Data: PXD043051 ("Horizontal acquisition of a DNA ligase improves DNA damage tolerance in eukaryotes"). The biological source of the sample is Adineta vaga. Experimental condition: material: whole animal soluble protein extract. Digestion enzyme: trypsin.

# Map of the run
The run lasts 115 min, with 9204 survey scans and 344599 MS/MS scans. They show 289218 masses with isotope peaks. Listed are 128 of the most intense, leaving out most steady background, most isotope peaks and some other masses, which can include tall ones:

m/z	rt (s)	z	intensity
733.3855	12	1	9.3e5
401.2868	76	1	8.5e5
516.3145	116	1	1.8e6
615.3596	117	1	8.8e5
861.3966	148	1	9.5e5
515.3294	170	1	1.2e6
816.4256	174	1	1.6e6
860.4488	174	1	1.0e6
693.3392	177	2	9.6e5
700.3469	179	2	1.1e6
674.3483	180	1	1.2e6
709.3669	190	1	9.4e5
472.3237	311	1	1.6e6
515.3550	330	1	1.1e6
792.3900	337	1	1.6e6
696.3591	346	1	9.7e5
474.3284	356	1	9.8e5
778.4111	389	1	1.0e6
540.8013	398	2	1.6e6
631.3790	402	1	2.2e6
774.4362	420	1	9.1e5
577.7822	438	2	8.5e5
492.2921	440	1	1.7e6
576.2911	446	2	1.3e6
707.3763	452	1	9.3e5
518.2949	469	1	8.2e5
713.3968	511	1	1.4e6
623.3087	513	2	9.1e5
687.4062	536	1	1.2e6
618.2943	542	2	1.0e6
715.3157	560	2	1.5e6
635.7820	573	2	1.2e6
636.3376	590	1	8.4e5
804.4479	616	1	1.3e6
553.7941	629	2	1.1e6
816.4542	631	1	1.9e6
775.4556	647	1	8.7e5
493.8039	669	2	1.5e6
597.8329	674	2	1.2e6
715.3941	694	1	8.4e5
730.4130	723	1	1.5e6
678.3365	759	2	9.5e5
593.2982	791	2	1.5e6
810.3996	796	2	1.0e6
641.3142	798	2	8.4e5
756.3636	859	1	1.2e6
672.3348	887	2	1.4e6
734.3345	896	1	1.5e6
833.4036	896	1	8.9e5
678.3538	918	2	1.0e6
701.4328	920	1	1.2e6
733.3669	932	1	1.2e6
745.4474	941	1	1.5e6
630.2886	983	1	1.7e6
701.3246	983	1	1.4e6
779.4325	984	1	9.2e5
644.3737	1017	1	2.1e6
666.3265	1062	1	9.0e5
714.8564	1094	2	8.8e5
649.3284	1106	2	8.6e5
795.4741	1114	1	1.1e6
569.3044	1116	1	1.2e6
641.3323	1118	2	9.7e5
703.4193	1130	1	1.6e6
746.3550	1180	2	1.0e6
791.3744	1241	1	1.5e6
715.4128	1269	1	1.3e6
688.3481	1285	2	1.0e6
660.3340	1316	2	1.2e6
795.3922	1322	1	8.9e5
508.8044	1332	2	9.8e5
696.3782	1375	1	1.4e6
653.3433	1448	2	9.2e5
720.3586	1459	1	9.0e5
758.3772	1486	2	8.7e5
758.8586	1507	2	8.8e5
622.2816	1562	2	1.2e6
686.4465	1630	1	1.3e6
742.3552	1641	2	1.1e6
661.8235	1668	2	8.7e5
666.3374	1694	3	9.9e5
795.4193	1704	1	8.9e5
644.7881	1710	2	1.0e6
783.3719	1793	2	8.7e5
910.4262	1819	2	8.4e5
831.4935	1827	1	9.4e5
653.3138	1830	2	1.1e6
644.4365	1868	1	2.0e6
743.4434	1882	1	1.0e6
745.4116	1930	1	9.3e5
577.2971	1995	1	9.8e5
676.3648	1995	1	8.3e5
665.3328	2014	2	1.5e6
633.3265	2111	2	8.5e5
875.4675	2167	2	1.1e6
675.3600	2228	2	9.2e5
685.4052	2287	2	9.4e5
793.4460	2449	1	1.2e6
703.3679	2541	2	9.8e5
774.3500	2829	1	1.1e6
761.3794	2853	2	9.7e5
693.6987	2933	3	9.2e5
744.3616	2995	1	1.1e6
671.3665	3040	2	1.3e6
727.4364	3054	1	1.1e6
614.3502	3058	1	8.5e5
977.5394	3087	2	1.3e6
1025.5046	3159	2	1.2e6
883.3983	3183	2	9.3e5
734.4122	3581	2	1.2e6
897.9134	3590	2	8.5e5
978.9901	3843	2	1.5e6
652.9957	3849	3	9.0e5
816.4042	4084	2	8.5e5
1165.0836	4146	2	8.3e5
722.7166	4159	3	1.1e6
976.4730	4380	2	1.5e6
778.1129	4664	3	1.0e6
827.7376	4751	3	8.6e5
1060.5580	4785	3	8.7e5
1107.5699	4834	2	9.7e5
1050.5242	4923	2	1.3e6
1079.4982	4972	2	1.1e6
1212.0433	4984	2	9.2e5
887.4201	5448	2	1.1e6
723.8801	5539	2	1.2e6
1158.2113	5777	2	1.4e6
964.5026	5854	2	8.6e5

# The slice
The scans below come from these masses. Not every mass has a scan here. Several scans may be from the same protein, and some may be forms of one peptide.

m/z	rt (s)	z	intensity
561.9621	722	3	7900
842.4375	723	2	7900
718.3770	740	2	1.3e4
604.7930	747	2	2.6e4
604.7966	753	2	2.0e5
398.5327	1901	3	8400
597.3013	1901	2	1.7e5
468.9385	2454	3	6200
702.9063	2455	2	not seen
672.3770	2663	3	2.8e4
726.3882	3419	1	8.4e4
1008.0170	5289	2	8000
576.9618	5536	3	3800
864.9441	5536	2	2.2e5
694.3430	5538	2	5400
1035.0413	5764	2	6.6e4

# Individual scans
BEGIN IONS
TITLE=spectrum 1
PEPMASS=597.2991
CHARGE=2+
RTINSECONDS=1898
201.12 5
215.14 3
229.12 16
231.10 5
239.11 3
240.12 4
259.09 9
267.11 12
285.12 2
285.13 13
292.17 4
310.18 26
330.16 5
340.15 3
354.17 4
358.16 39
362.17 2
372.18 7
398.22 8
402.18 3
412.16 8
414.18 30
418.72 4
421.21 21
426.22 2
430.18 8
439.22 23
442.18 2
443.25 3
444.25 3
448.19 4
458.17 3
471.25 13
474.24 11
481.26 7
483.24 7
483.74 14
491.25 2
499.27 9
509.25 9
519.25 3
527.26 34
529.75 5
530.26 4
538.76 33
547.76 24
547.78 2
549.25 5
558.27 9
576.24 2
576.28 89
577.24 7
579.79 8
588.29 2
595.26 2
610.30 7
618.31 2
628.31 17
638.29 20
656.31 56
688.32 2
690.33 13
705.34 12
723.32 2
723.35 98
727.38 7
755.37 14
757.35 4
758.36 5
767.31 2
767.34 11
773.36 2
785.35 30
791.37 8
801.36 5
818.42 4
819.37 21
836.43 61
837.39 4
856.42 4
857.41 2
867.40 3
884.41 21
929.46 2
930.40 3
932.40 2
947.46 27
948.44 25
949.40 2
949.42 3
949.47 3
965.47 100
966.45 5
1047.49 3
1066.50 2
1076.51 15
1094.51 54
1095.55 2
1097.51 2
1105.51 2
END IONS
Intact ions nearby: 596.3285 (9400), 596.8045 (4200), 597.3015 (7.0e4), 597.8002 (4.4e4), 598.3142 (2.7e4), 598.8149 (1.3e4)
What it could be:
1. VEELFHEYK 0.99
Source protein: (S)-3-amino-2-methylpropionate transaminase (EDS130_LOCUS12519, A0A814DF24, Adineta ricciae)
Fragment matches: 201.12 a_2; 229.12 b_2; 231.10 internal EE-28; 259.09 internal EE; 267.11 internal HE; 285.13 internal FH; 292.17 y_2-18; 310.18 y_2; 330.16 a_3; 340.15 b_3-18; 354.17 internal EEL-18; 358.16 b_3; 362.17 y_5^2; 372.18 internal EEL; 398.22 internal LFH; 412.16 internal HEY-18; 414.18 internal FHE; 418.72 y_6^2; 421.21 y_3-18; 430.18 internal HEY; 439.22 y_3; 443.25 a_4; 471.25 b_4; 474.24 y_7-18^2; 483.24 y_7^2; 519.25 internal EELF; 527.26 internal ELFH; 538.76 y_8-18^2; 547.76 y_8^2; 558.27 y_4-18; 576.28 y_4; 577.24 internal FHEY; 588.29 precursor-18^2; 618.31 b_5; 705.34 y_5-18; 723.35 y_5; 727.38 a_6; 755.37 b_6; 818.42 y_6-18; 836.43 y_6; 856.42 a_7; 884.41 b_7; 947.46 y_7-18; 948.44 y_7-17; 965.47 y_7; 1047.49 b_8; 1076.51 y_8-18; 1094.51 y_8

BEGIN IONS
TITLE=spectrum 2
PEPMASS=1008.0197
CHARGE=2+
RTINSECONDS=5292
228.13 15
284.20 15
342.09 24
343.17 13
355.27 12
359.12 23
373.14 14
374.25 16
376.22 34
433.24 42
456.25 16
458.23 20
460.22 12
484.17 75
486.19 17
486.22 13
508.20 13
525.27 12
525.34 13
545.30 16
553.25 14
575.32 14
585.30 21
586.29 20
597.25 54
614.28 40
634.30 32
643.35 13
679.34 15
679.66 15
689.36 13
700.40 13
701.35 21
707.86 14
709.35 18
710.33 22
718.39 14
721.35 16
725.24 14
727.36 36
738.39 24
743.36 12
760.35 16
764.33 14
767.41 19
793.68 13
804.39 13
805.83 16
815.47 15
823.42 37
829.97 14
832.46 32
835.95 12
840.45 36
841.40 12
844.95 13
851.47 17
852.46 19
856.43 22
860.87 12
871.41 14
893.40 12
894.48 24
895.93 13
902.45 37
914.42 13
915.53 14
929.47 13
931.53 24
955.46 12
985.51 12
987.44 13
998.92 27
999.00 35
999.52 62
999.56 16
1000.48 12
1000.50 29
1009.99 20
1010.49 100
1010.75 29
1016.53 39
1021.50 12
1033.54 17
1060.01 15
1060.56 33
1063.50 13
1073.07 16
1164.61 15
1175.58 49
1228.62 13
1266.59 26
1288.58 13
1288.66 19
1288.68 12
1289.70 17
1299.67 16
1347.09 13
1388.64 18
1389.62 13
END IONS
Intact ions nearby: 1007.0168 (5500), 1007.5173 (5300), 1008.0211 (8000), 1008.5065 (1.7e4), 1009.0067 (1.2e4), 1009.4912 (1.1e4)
What it could be:
1. QN(+0.98)DAALLIDEVQTGLGATGK 0.85
Source protein: (S)-3-amino-2-methylpropionate transaminase (EDS130_LOCUS12519, A0A814DF24, Adineta ricciae) (or a close relative)
Fragment matches: 228.13 internal GLG; 342.09 b_3-17; 359.12 b_3; 373.14 internal N(+0.98)DAA; 376.22 y_4; 433.24 y_5; 458.23 internal EVQT; 484.17 b_5-17; 586.29 a_6; 597.25 b_6-17; 614.28 b_6; 709.35 b_7-18; 710.33 b_7-17; 727.36 b_7; 823.42 b_8-17; 832.46 y_9; 840.45 b_8; 931.53 y_10; 999.00 precursor-18^2; 999.52 precursor-17^2; 1060.56 y_11; 1175.58 y_12; 1288.68 y_13

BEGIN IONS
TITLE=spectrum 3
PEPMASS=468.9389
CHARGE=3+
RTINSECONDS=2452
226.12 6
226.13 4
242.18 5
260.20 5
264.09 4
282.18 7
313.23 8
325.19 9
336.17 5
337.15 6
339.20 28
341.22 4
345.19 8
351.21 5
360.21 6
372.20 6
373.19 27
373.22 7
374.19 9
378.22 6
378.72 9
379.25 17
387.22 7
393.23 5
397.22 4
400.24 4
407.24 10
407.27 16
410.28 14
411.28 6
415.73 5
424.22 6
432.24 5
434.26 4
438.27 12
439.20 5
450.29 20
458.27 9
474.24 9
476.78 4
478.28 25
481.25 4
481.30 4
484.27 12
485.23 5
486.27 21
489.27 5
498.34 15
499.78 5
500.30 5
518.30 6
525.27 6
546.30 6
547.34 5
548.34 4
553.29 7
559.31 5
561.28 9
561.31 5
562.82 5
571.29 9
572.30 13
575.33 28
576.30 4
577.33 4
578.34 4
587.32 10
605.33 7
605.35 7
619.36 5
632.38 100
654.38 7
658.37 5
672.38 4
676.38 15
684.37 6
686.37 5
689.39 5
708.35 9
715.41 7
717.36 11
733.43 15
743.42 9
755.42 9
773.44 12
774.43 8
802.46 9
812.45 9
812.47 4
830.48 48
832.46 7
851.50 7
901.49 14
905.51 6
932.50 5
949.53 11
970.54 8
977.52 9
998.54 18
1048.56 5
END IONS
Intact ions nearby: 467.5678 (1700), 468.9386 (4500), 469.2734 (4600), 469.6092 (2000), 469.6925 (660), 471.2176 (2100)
What it could be:
1. PALGVHPTPQFIK 0.99
Source protein: (S)-3-amino-2-methylpropionate transaminase (EDS130_LOCUS12519, A0A814DF24, Adineta ricciae)
Fragment matches: 260.20 y_2; 282.18 b_3; 336.17 internal HPT; 339.20 b_4; 341.22 internal ALGV; 373.19 internal PQF; 378.22 b_8-18^2; 387.22 b_8^2; 407.24 internal LGVH; 407.27 y_3; 410.28 a_5; 438.27 b_5; 474.24 internal TPQF; 484.27 y_8^2; 486.27 internal PQFI; 499.78 b_10^2; 518.30 y_4-17; 571.29 internal PTPQF; 575.33 b_6; 632.38 y_5; 654.38 y_12^2; 672.38 b_7; 715.41 y_6-18; 733.43 y_6; 755.42 b_8-18; 773.44 b_8; 812.47 y_7-18; 830.48 y_7; 949.53 y_8-18; 998.54 b_10

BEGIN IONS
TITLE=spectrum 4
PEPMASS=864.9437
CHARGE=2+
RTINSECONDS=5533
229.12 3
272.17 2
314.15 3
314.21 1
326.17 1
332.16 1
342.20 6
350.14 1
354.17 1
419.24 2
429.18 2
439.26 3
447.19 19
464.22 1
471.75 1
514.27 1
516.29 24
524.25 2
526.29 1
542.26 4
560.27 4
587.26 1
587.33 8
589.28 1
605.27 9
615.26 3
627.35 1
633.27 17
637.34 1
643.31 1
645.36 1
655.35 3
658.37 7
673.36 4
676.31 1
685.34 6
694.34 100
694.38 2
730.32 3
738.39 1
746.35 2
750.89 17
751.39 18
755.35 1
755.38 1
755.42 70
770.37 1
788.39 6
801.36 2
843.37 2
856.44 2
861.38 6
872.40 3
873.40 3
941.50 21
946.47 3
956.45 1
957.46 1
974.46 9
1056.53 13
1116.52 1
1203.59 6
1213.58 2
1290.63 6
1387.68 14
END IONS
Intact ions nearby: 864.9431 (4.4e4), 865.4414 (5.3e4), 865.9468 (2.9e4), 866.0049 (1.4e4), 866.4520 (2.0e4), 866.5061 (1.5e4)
What it could be:
1. LDIPSFDWPAAPFPR 0.99
Source protein: (S)-3-amino-2-methylpropionate transaminase (EDS130_LOCUS12519, A0A814DF24, Adineta ricciae)
Fragment matches: 229.12 b_2; 272.17 y_2; 314.15 internal PSF-18; 314.21 a_3; 332.16 internal PSF; 342.20 b_3; 350.14 internal SFD; 419.24 y_3; 439.26 b_4; 447.19 internal PSFD; 516.29 y_4; 526.29 b_5; 587.33 y_5; 633.27 internal PSFDW; 645.36 a_6; 655.35 b_6-18; 658.37 y_6; 673.36 b_6; 685.34 y_12-18^2; 694.34 y_12^2; 730.32 internal PSFDWP; 738.39 y_7-17; 750.89 y_13^2; 751.39 y_13^2+i; 755.42 y_7; 770.37 b_7-18; 788.39 b_7; 856.44 precursor-17^2; 941.50 y_8; 946.47 a_8; 956.45 b_8-18; 957.46 b_8-18+i; 974.46 b_8; 1056.53 y_9; 1203.59 y_10; 1213.58 b_11; 1290.63 y_11; 1387.68 y_12

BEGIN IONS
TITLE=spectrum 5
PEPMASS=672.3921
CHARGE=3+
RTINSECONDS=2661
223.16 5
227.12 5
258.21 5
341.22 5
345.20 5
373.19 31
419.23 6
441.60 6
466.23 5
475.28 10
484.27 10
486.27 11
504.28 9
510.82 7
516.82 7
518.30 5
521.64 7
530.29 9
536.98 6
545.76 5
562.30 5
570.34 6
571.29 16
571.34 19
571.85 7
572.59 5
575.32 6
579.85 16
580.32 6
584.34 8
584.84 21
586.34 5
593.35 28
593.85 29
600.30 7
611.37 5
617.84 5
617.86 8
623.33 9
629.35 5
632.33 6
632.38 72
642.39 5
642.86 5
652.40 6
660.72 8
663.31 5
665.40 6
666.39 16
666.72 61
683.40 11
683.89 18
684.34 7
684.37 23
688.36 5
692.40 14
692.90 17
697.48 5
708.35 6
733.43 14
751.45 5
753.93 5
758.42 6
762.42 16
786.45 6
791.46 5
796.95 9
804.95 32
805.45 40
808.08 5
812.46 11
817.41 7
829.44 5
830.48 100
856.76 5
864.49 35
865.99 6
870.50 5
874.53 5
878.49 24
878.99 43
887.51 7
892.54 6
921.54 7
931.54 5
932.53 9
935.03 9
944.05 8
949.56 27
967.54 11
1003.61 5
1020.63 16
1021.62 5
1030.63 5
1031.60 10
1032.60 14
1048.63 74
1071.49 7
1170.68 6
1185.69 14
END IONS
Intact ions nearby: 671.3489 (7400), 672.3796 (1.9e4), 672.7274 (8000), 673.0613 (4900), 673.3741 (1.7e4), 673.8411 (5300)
Compared with scan 3, this peptide measures about 610.36 Da heavier. Shared peaks include that scan's y_5, y_6, y_7 and y_8^2. Shifted by that mass, divided by the ion's charge: scan 3's b_3 to 892.54 (b_8 here), b_4 to 949.56 (b_9 here), b_5 to 1048.63 (b_10 here), b_6 to 1185.69 (b_11 here), b_8^2 to 692.40 (b_13^2 here).
What it could be:
1. QLVNRPALGVHPTPQFIK 0.99
Source protein: (S)-3-amino-2-methylpropionate transaminase (EDS130_LOCUS12519, A0A814DF24, Adineta ricciae)
Fragment matches: 341.22 b_3; 373.19 internal PQF; 475.28 b_9^2; 484.27 y_8^2; 518.30 y_4-17; 571.29 internal PTPQF; 584.34 b_11-18^2; 584.84 b_11-17^2; 593.35 b_11^2; 593.85 b_11^2+i; 611.37 b_5; 632.38 y_5; 666.39 precursor-18^3; 666.72 precursor-17^3; 683.40 b_13-18^2; 683.89 b_13-17^2; 684.37 internal PTPQFI; 692.40 b_13^2; 692.90 b_13^2+i; 733.43 y_6; 762.42 b_7-17; 804.95 b_15^2; 805.45 b_15^2+i; 812.46 y_7-18; 830.48 y_7; 874.53 b_8-18; 878.49 b_16^2; 878.99 y_16-17^2; 887.51 y_16^2; 892.54 b_8; 931.54 b_9-18; 932.53 b_9-17; 935.03 b_17^2; 944.05 y_17^2; 949.56 b_9; 967.54 y_8; 1020.63 a_10; 1030.63 b_10-18; 1031.60 b_10-17; 1048.63 b_10; 1185.69 b_11

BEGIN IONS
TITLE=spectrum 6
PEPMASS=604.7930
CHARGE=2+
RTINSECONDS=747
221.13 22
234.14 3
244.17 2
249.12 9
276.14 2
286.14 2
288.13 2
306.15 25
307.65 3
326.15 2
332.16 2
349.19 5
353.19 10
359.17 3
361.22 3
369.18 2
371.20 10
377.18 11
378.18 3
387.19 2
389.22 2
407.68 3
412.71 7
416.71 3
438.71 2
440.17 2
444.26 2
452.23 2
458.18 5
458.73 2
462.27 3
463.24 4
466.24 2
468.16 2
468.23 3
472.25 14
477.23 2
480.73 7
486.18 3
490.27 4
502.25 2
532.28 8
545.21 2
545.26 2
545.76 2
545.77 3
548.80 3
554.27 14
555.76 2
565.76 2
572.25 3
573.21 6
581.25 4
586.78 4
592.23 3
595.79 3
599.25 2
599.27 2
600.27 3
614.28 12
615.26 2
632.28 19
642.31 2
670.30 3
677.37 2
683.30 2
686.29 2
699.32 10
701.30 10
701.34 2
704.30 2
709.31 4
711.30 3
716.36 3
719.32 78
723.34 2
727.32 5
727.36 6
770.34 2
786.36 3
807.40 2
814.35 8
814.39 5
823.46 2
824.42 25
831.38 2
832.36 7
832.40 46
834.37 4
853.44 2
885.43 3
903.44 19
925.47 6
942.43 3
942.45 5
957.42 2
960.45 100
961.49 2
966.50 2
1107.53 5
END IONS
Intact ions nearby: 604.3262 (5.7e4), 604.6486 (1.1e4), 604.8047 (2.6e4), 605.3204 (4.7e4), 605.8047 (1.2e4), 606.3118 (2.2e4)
What it could be:
1. TFGALSC(+57.02)THSK 0.99
Source protein: (S)-3-amino-2-methylpropionate transaminase (EDS130_LOCUS12519, A0A814DF24, Adineta ricciae)
Fragment matches: 221.13 a_2; 234.14 y_2; 249.12 b_2; 288.13 b_3-18; 306.15 b_3; 326.15 internal THS; 349.19 a_4; 353.19 y_3-18; 359.17 b_4-18; 371.20 y_3; 377.18 b_4; 389.22 internal FGAL; 416.71 y_7^2; 462.27 a_5; 472.25 y_4; 480.73 y_9^2; 486.18 internal SC(+57.02)TH; 490.27 b_5; 545.26 y_10-18^2; 545.76 y_10-17^2; 554.27 y_10^2; 595.79 precursor-18^2; 615.26 y_5-17; 632.28 y_5; 701.30 y_6-18; 719.32 y_6; 814.39 y_7-18; 832.40 y_7; 885.43 y_8-18; 903.44 y_8; 942.45 y_9-18; 957.42 b_9-18; 960.45 y_9; 1107.53 y_10

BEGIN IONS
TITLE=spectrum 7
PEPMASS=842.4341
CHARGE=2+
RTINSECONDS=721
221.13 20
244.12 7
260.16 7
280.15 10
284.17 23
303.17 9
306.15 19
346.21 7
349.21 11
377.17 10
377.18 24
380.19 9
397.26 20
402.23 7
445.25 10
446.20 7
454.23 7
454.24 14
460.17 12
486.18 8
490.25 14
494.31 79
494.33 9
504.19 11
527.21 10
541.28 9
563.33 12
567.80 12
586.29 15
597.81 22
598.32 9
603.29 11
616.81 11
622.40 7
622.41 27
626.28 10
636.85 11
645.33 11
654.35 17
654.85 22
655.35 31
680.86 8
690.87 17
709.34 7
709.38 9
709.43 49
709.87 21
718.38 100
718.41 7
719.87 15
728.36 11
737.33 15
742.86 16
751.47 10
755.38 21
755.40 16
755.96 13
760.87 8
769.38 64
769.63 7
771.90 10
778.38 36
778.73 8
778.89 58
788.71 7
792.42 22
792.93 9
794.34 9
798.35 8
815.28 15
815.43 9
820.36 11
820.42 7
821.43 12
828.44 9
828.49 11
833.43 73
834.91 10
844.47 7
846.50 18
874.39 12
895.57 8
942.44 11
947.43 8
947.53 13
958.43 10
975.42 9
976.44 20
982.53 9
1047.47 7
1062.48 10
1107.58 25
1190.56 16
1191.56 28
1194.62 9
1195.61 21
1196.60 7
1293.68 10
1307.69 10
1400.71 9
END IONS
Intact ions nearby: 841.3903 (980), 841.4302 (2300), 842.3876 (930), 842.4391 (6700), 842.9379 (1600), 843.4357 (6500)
Relative to scan 6, this peptide measures about 475.28 Da heavier. Recurring here: that scan's b_3 and b_4. Shifted by that mass: that scan's y_2 to 709.43 (y_6 here), y_3 to 846.50 (y_7 here), y_4 to 947.53 (y_8 here), y_5 to 1107.58 (y_9 here), y_6 to 1194.62 (y_10 here).
What it could be:
1. TFGALSC(+57.02)THSKPIHK 0.99
Source protein: (S)-3-amino-2-methylpropionate transaminase (EDS130_LOCUS12519, A0A814DF24, Adineta ricciae)
Fragment matches: 221.13 a_2; 284.17 y_2; 306.15 b_3; 377.18 b_4; 397.26 y_3; 454.24 internal THSK; 486.18 internal SC(+57.02)TH; 494.31 y_4; 597.81 y_10^2; 622.41 y_5; 654.35 y_11^2; 654.85 y_11^2+i; 655.35 y_11^2+2i; 680.86 y_12-18^2; 709.34 a_7; 709.38 y_13-18^2; 709.43 y_6; 709.87 y_13-17^2; 718.38 y_13^2; 737.33 b_7; 760.87 b_14-17^2; 769.38 b_14^2; 820.36 b_8-18; 828.49 y_7-18; 833.43 precursor-18^2; 846.50 y_7; 947.53 y_8; 975.42 b_9; 1062.48 b_10; 1107.58 y_9; 1190.56 b_11; 1194.62 y_10; 1307.69 y_11; 1400.71 b_13

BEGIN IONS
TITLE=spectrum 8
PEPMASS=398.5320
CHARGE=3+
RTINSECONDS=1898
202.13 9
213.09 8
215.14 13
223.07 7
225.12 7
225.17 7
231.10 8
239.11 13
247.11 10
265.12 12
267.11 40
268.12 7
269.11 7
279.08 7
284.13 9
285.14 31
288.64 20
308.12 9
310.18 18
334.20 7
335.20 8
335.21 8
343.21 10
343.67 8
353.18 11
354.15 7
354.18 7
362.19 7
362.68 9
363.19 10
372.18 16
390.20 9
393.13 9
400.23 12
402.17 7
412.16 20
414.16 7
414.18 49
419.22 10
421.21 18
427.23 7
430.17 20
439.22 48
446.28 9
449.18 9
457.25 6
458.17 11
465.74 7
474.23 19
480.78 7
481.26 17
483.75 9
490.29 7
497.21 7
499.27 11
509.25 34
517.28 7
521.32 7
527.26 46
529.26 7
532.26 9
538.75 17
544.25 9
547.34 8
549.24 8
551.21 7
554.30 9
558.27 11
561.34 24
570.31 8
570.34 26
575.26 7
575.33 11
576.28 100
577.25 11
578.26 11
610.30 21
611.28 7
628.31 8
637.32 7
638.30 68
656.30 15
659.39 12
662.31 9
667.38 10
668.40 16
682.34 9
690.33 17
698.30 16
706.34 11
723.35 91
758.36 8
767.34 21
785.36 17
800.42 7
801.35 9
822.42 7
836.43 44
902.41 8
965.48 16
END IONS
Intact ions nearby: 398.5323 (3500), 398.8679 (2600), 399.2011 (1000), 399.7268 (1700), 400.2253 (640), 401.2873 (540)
Same neutral mass as scan 1, at another charge and at about the same time. Shared peaks include that scan's y_2, y_3, y_4, y_5, y_6 and y_7.
What it could be:
1. VEELFHEYK 0.99
Source protein: (S)-3-amino-2-methylpropionate transaminase (EDS130_LOCUS12519, A0A814DF24, Adineta ricciae)
Fragment matches: 288.64 y_4^2; 310.18 y_2; 353.18 y_5-18^2; 372.18 internal EEL; 390.20 internal ELF; 412.16 internal HEY-18; 414.18 internal FHE; 421.21 y_3-18; 430.17 internal HEY; 439.22 y_3; 474.23 y_7-18^2; 527.26 internal ELFH; 538.75 y_8-18^2; 558.27 y_4-18; 576.28 y_4; 723.35 y_5; 836.43 y_6; 965.48 y_7

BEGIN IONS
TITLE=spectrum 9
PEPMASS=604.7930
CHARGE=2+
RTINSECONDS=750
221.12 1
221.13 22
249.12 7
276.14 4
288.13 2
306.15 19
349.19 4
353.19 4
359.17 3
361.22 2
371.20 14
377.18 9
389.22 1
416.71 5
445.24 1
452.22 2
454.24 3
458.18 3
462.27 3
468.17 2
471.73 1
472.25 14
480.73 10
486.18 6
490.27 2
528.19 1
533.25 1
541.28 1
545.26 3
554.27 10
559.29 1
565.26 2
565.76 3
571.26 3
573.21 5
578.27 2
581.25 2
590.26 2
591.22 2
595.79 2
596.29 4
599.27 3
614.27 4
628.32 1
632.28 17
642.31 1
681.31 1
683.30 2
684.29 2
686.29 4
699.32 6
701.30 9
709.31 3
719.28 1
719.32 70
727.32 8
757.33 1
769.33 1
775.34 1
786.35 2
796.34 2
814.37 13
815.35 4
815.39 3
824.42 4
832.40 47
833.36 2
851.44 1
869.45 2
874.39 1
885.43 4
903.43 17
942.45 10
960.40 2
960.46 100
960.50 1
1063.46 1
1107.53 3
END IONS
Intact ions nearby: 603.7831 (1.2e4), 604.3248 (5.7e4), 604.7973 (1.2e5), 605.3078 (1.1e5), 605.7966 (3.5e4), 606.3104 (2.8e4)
Same precursor as scan 6 and at about the same time. The peaks in common include that scan's y_6, y_7, y_7^2, y_8, y_9, y_9^2, y_10 and y_10^2.
What it could be:
1. TFGALSC(+57.02)THSK 0.99
Source protein: (S)-3-amino-2-methylpropionate transaminase (EDS130_LOCUS12519, A0A814DF24, Adineta ricciae)
Fragment matches: 221.13 a_2; 249.12 b_2; 276.14 internal FGA; 288.13 b_3-18; 306.15 b_3; 349.19 a_4; 353.19 y_3-18; 359.17 b_4-18; 371.20 y_3; 377.18 b_4; 389.22 internal FGAL; 416.71 y_7^2; 452.22 y_8^2; 454.24 y_4-18; 462.27 a_5; 471.73 y_9-18^2; 472.25 y_4; 480.73 y_9^2; 486.18 internal SC(+57.02)TH; 490.27 b_5; 545.26 y_10-18^2; 554.27 y_10^2; 559.29 b_6-18; 595.79 precursor-18^2; 614.27 y_5-18; 632.28 y_5; 701.30 y_6-18; 719.32 y_6; 832.40 y_7; 885.43 y_8-18; 903.43 y_8; 942.45 y_9-18; 960.46 y_9; 1107.53 y_10

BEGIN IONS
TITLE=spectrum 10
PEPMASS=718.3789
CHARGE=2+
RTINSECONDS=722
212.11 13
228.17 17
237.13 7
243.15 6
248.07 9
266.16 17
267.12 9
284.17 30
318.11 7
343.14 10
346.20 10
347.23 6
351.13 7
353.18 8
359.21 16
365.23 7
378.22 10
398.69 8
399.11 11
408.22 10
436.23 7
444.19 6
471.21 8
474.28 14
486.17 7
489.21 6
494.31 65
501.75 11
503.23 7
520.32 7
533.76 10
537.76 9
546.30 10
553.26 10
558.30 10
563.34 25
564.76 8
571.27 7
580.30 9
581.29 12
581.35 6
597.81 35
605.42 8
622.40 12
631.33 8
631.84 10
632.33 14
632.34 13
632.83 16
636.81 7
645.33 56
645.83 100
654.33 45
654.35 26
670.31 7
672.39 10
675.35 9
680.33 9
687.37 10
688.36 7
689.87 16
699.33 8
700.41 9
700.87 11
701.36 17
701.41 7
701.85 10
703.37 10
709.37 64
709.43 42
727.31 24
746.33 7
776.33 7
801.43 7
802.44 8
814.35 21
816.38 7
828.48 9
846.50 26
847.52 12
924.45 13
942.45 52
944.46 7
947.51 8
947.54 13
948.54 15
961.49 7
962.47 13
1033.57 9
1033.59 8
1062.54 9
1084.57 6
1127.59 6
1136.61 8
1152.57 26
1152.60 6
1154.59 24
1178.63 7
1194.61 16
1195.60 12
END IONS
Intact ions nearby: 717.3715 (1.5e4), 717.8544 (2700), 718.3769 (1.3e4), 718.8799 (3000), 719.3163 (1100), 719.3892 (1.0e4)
Against scan 7, this peptide measures about 248.11 Da lighter. Shared peaks include scan 7's y_4, y_5, y_6, y_7, y_8, y_10, y_10^2 and y_11^2. Shifted by that mass: scan 7's b_7 to 489.21 (b_5 here), b_9 to 727.31 (b_7 here), b_10 to 814.35 (b_8 here), b_11 to 942.45 (b_9 here), b_13 to 1152.57 (b_11 here).
What it could be:
1. GALSC(+57.02)THSKPIHK 0.99
Source protein: (S)-3-amino-2-methylpropionate transaminase (EDS130_LOCUS12519, A0A814DF24, Adineta ricciae)
Fragment matches: 284.17 y_2; 471.21 b_5-18; 474.28 y_8^2; 489.21 b_5; 494.31 y_4; 597.81 y_10^2; 622.40 y_5; 636.81 b_12-17^2; 645.33 b_12^2; 645.83 y_11-17^2; 654.35 y_11^2; 689.87 y_12^2; 709.37 precursor-18^2; 709.43 y_6; 727.31 b_7; 814.35 b_8; 828.48 y_7-18; 846.50 y_7; 924.45 b_9-18; 942.45 b_9; 947.54 y_8; 948.54 y_8+i; 1152.57 b_11; 1194.61 y_10

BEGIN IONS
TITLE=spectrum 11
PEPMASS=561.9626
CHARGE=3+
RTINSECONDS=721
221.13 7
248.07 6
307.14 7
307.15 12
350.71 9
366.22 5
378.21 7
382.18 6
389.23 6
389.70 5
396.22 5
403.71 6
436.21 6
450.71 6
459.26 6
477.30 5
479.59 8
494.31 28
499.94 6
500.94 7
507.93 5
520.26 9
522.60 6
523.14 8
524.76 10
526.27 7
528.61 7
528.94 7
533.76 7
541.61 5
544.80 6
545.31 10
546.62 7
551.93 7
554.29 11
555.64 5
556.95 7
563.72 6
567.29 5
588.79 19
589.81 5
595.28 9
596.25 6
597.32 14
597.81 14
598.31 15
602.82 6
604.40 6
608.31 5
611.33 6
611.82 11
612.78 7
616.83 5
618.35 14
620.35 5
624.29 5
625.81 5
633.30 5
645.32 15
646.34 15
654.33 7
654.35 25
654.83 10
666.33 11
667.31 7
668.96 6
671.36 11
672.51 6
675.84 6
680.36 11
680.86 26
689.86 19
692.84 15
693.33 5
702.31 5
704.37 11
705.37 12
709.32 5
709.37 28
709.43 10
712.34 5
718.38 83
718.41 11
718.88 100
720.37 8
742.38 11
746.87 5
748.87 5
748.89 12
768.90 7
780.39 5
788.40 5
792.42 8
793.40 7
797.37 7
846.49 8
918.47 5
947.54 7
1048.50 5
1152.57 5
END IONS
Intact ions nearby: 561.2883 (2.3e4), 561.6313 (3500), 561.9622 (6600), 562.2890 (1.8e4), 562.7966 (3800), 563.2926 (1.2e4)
The same neutral mass as scan 7, at another charge and at about the same time. Recurring here: scan 7's y_4, y_6, y_7, y_8, y_10^2, y_11^2 and y_13^2.
What it could be:
1. TFGALSC(+57.02)THSKPIHK 0.99
Source protein: (S)-3-amino-2-methylpropionate transaminase (EDS130_LOCUS12519, A0A814DF24, Adineta ricciae)
Fragment matches: 221.13 a_2; 494.31 y_4; 554.29 y_9^2; 588.79 y_10-18^2; 597.81 y_10^2; 598.31 y_10^2+i; 654.35 y_11^2; 680.86 y_12-18^2; 689.86 y_12^2; 709.37 y_13-18^2; 709.43 y_6; 718.38 y_13^2; 718.88 y_13^2+i; 846.49 y_7; 947.54 y_8

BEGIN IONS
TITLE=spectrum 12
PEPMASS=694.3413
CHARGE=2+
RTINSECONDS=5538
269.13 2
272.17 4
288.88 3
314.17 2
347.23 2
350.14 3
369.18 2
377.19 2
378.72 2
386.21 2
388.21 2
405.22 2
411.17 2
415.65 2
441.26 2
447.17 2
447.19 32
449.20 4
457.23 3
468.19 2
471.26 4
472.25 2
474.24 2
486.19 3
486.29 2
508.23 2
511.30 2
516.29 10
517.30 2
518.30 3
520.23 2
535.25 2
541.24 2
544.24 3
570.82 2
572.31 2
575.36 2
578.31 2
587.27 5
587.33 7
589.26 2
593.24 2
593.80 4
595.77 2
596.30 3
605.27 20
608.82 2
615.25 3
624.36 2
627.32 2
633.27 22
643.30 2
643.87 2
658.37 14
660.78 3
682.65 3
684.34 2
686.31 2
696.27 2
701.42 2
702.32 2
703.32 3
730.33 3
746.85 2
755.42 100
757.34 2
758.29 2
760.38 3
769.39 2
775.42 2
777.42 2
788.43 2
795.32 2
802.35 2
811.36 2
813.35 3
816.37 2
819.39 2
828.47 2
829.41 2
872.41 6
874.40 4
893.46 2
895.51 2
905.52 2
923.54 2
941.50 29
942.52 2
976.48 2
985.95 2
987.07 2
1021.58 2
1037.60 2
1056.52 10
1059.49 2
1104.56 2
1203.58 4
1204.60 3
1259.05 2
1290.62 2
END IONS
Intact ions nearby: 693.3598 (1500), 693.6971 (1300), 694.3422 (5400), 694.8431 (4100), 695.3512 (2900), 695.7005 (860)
Compared with scan 4, the neutral mass is about 341.20 Da lighter. The two peak together, so the shorter may have broken off the longer in the ion source. The peaks in common include scan 4's y_4, y_5, y_6, y_7, y_8, y_9, y_10 and y_11. Shifted by that mass: that scan's b_7 to 447.19 (b_4 here), b_8 to 633.27 (b_5 here).
What it could be:
1. PSFDWPAAPFPR 0.99
Source protein: (S)-3-amino-2-methylpropionate transaminase (EDS130_LOCUS12519, A0A814DF24, Adineta ricciae)
Fragment matches: 272.17 y_2; 350.14 internal SFD; 447.19 b_4; 471.26 y_8^2; 516.29 y_4; 587.33 y_5; 593.80 y_10-17^2; 605.27 a_5; 615.25 b_5-18; 633.27 b_5; 658.37 y_6; 730.33 b_6; 755.42 y_7; 872.41 b_8; 941.50 y_8; 1056.52 y_9; 1203.58 y_10; 1290.62 y_11

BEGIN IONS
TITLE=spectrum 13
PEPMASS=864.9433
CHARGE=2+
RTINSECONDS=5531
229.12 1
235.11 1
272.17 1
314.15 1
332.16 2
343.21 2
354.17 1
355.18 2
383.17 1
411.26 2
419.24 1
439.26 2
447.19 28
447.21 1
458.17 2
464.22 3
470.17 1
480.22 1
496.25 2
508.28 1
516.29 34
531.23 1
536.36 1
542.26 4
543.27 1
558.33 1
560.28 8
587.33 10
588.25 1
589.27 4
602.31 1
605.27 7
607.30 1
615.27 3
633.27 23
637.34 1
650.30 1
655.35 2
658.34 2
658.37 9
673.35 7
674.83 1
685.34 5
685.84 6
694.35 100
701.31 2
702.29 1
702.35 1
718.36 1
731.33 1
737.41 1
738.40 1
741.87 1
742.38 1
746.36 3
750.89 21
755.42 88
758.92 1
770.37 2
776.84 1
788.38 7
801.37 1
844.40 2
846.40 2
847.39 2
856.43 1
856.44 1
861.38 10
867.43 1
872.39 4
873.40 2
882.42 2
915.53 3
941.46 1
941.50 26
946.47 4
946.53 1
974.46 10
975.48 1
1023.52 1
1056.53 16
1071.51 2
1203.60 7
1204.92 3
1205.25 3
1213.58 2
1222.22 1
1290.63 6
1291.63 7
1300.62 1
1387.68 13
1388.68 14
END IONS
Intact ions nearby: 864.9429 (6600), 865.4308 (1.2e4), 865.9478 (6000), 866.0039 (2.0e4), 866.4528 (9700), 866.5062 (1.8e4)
Same precursor as scan 4 and at about the same time. Shared peaks include that scan's y_7, y_8, y_9, y_10, y_11, y_12, y_12^2 and y_13^2.
What it could be:
1. LDIPSFDWPAAPFPR 0.99
Source protein: (S)-3-amino-2-methylpropionate transaminase (EDS130_LOCUS12519, A0A814DF24, Adineta ricciae)
Fragment matches: 229.12 b_2; 235.11 internal SF; 272.17 y_2; 332.16 internal PSF; 355.18 internal WPA; 411.26 a_4; 419.24 y_3; 439.26 b_4; 447.19 internal PSFD; 508.28 b_5-18; 516.29 y_4; 587.33 y_5; 633.27 internal PSFDW; 655.35 b_6-18; 658.37 y_6; 673.35 b_6; 685.34 y_12-18^2; 685.84 y_12-18^2+i; 694.35 y_12^2; 738.40 y_7-17; 742.38 y_13-17^2; 750.89 y_13^2; 755.42 y_7; 770.37 b_7-18; 788.38 b_7; 856.43 precursor-17^2; 941.50 y_8; 946.47 a_8; 974.46 b_8; 1056.53 y_9; 1071.51 b_9; 1203.60 y_10; 1213.58 b_11; 1290.63 y_11; 1291.63 y_11+i; 1387.68 y_12; 1388.68 y_12+i

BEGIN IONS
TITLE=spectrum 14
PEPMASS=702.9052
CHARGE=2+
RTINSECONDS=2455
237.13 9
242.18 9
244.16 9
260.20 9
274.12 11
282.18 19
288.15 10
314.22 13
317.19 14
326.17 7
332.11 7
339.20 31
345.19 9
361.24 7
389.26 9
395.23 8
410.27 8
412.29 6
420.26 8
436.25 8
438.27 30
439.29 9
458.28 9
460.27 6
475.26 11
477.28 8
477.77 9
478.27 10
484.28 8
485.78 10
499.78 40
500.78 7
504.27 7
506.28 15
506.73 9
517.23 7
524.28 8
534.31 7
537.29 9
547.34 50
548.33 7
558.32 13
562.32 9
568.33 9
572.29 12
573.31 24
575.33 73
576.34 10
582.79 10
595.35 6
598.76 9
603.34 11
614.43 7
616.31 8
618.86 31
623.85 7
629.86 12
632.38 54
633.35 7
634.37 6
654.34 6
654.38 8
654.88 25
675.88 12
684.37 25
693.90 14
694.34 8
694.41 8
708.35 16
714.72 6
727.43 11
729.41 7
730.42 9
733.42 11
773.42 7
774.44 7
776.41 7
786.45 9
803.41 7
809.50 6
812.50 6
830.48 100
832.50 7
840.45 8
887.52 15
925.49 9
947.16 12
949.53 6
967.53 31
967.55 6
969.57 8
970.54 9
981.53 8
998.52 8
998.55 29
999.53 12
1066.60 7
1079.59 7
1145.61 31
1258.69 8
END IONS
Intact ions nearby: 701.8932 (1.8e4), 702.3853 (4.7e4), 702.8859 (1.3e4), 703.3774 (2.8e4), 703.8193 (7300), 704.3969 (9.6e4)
The same neutral mass as scan 3, at another charge and at about the same time. Shared peaks include scan 3's b_10, b_10^2, y_2, y_5, y_6, y_7, y_8^2 and y_12^2.
What it could be:
1. PALGVHPTPQFIK 0.99
Source protein: (S)-3-amino-2-methylpropionate transaminase (EDS130_LOCUS12519, A0A814DF24, Adineta ricciae)
Fragment matches: 237.13 internal VH; 260.20 y_2; 282.18 b_3; 339.20 b_4; 389.26 y_3-18; 410.27 a_5; 420.26 b_5-18; 438.27 b_5; 475.26 y_8-18^2; 484.28 y_8^2; 499.78 b_10^2; 547.34 a_6; 562.32 y_10^2; 573.31 b_11^2; 575.33 b_6; 618.86 y_11^2; 629.86 b_12^2; 632.38 y_5; 654.38 y_12^2; 684.37 internal PTPQFI; 693.90 precursor-18^2; 733.42 y_6; 773.42 b_8; 830.48 y_7; 949.53 y_8-18; 967.53 y_8; 981.53 b_10-17; 998.55 b_10; 1066.60 y_9; 1145.61 b_11; 1258.69 b_12

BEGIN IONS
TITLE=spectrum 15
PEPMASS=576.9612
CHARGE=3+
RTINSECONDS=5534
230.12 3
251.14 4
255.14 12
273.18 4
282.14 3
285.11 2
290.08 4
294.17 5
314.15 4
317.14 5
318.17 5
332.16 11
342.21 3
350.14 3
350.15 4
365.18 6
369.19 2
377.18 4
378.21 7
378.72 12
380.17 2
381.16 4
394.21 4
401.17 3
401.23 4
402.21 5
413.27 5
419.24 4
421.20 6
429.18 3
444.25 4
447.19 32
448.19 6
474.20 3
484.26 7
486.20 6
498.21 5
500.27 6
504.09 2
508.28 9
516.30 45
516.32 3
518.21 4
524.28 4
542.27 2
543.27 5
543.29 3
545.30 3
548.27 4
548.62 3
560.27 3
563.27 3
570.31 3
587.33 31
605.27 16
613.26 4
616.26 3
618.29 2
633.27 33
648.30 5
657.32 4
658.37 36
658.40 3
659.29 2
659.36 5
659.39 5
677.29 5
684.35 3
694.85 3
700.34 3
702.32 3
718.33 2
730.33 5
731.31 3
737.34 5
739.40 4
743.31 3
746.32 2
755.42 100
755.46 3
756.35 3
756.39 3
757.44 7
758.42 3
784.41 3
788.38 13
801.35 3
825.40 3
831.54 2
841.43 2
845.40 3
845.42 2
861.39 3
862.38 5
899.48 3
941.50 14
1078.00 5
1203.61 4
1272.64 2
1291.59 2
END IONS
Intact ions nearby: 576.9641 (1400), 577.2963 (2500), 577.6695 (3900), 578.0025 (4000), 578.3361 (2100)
Same neutral mass as scan 13, in a different charge state and at about the same time. Recurring here: scan 13's b_7, y_3, y_4, y_5, y_6, y_7, y_8 and y_10.
What it could be:
1. LDIPSFDWPAAPFPR 0.99
Source protein: (S)-3-amino-2-methylpropionate transaminase (EDS130_LOCUS12519, A0A814DF24, Adineta ricciae)
Fragment matches: 255.14 y_2-17; 294.17 y_5^2; 314.15 internal PSF-18; 332.16 internal PSF; 342.21 b_3; 350.14 internal SFD; 378.21 y_7^2; 401.23 y_3-18; 402.21 y_3-17; 419.24 y_3; 447.19 internal PSFD; 508.28 b_5-18; 516.30 y_4; 570.31 y_5-17; 587.33 y_5; 633.27 internal PSFDW; 658.37 y_6; 755.42 y_7; 788.38 b_7; 941.50 y_8; 1203.61 y_10; 1272.64 y_11-18

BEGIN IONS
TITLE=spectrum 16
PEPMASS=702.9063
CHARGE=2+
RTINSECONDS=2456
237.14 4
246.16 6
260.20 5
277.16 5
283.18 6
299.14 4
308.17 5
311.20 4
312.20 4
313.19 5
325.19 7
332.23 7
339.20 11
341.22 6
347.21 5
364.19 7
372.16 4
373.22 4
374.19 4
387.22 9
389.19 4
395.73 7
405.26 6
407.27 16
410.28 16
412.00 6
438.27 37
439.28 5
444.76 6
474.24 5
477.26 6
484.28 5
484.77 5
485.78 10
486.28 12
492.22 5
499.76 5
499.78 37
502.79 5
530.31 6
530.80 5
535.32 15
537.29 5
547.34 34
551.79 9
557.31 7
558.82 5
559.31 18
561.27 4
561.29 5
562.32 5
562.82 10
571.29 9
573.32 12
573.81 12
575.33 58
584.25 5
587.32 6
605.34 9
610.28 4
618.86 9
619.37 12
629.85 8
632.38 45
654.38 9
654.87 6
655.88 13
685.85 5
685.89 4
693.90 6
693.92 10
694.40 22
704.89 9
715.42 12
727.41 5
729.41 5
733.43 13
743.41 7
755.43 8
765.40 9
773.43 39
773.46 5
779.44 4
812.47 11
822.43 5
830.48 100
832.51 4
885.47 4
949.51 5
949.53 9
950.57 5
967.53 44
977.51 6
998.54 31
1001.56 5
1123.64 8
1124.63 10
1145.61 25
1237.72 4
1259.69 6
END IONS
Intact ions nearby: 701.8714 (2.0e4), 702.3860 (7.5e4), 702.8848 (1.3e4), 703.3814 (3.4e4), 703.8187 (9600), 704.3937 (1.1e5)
The same precursor as scan 14 and at about the same time. Recurring here: scan 14's y_5, y_6, y_7, y_8, y_8^2, y_10^2, y_11^2 and y_12^2.
What it could be:
1. PALGVHPTPQFIK 0.99
Source protein: (S)-3-amino-2-methylpropionate transaminase (EDS130_LOCUS12519, A0A814DF24, Adineta ricciae)
Fragment matches: 237.14 internal VH; 260.20 y_2; 339.20 b_4; 341.22 internal ALGV; 387.22 b_8^2; 407.27 y_3; 410.28 a_5; 438.27 b_5; 474.24 internal TPQF; 484.28 y_8^2; 486.28 internal PQFI; 499.78 b_10^2; 535.32 y_4; 547.34 a_6; 557.31 b_6-18; 562.32 y_10^2; 571.29 internal PTPQF; 573.32 b_11^2; 573.81 b_11^2+i; 575.33 b_6; 618.86 y_11^2; 619.37 y_11^2+i; 629.85 b_12^2; 632.38 y_5; 654.38 y_12^2; 693.90 precursor-18^2; 694.40 precursor-17^2; 715.42 y_6-18; 733.43 y_6; 755.43 b_8-18; 773.43 b_8; 812.47 y_7-18; 830.48 y_7; 949.53 y_8-18; 967.53 y_8; 998.54 b_10; 1123.64 y_10; 1124.63 y_10+i; 1145.61 b_11

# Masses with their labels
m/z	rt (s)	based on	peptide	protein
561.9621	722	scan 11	TFGALSC(+57.02)THSKPIHK	(S)-3-amino-2-methylpropionate transaminase (A0A814DF24)
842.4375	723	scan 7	TFGALSC(+57.02)THSKPIHK	(S)-3-amino-2-methylpropionate transaminase (A0A814DF24)
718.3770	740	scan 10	GALSC(+57.02)THSKPIHK	(S)-3-amino-2-methylpropionate transaminase (A0A814DF24)
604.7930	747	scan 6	TFGALSC(+57.02)THSK	(S)-3-amino-2-methylpropionate transaminase (A0A814DF24)
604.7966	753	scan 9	TFGALSC(+57.02)THSK	(S)-3-amino-2-methylpropionate transaminase (A0A814DF24)
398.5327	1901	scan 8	VEELFHEYK	(S)-3-amino-2-methylpropionate transaminase (A0A814DF24)
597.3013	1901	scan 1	VEELFHEYK	(S)-3-amino-2-methylpropionate transaminase (A0A814DF24)
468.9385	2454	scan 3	PALGVHPTPQFIK	(S)-3-amino-2-methylpropionate transaminase (A0A814DF24)
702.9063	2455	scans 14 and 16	PALGVHPTPQFIK	(S)-3-amino-2-methylpropionate transaminase (A0A814DF24)
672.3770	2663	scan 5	QLVNRPALGVHPTPQFIK	(S)-3-amino-2-methylpropionate transaminase (A0A814DF24)
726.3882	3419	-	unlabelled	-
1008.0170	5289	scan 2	QN(+0.98)DAALLIDEVQTGLGATGK	(S)-3-amino-2-methylpropionate transaminase (A0A814DF24) (or a close relative)
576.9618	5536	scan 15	LDIPSFDWPAAPFPR	(S)-3-amino-2-methylpropionate transaminase (A0A814DF24)
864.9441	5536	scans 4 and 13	LDIPSFDWPAAPFPR	(S)-3-amino-2-methylpropionate transaminase (A0A814DF24)
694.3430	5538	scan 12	PSFDWPAAPFPR	(S)-3-amino-2-methylpropionate transaminase (A0A814DF24)
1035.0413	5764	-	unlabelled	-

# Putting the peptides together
- Scans 1, 2, 3, 4, 5, 6, 7, 8, 9, 10, 11, 12, 13, 14, 15 and 16: 9 peptides of (S)-3-amino-2-methylpropionate transaminase (EDS130_LOCUS12519, A0A814DF24, Adineta ricciae). These scans cover residues 112-129, 209-238, 261-269 and 306-325 of its 487 residues. 1 of the peptides could also come from a close relative.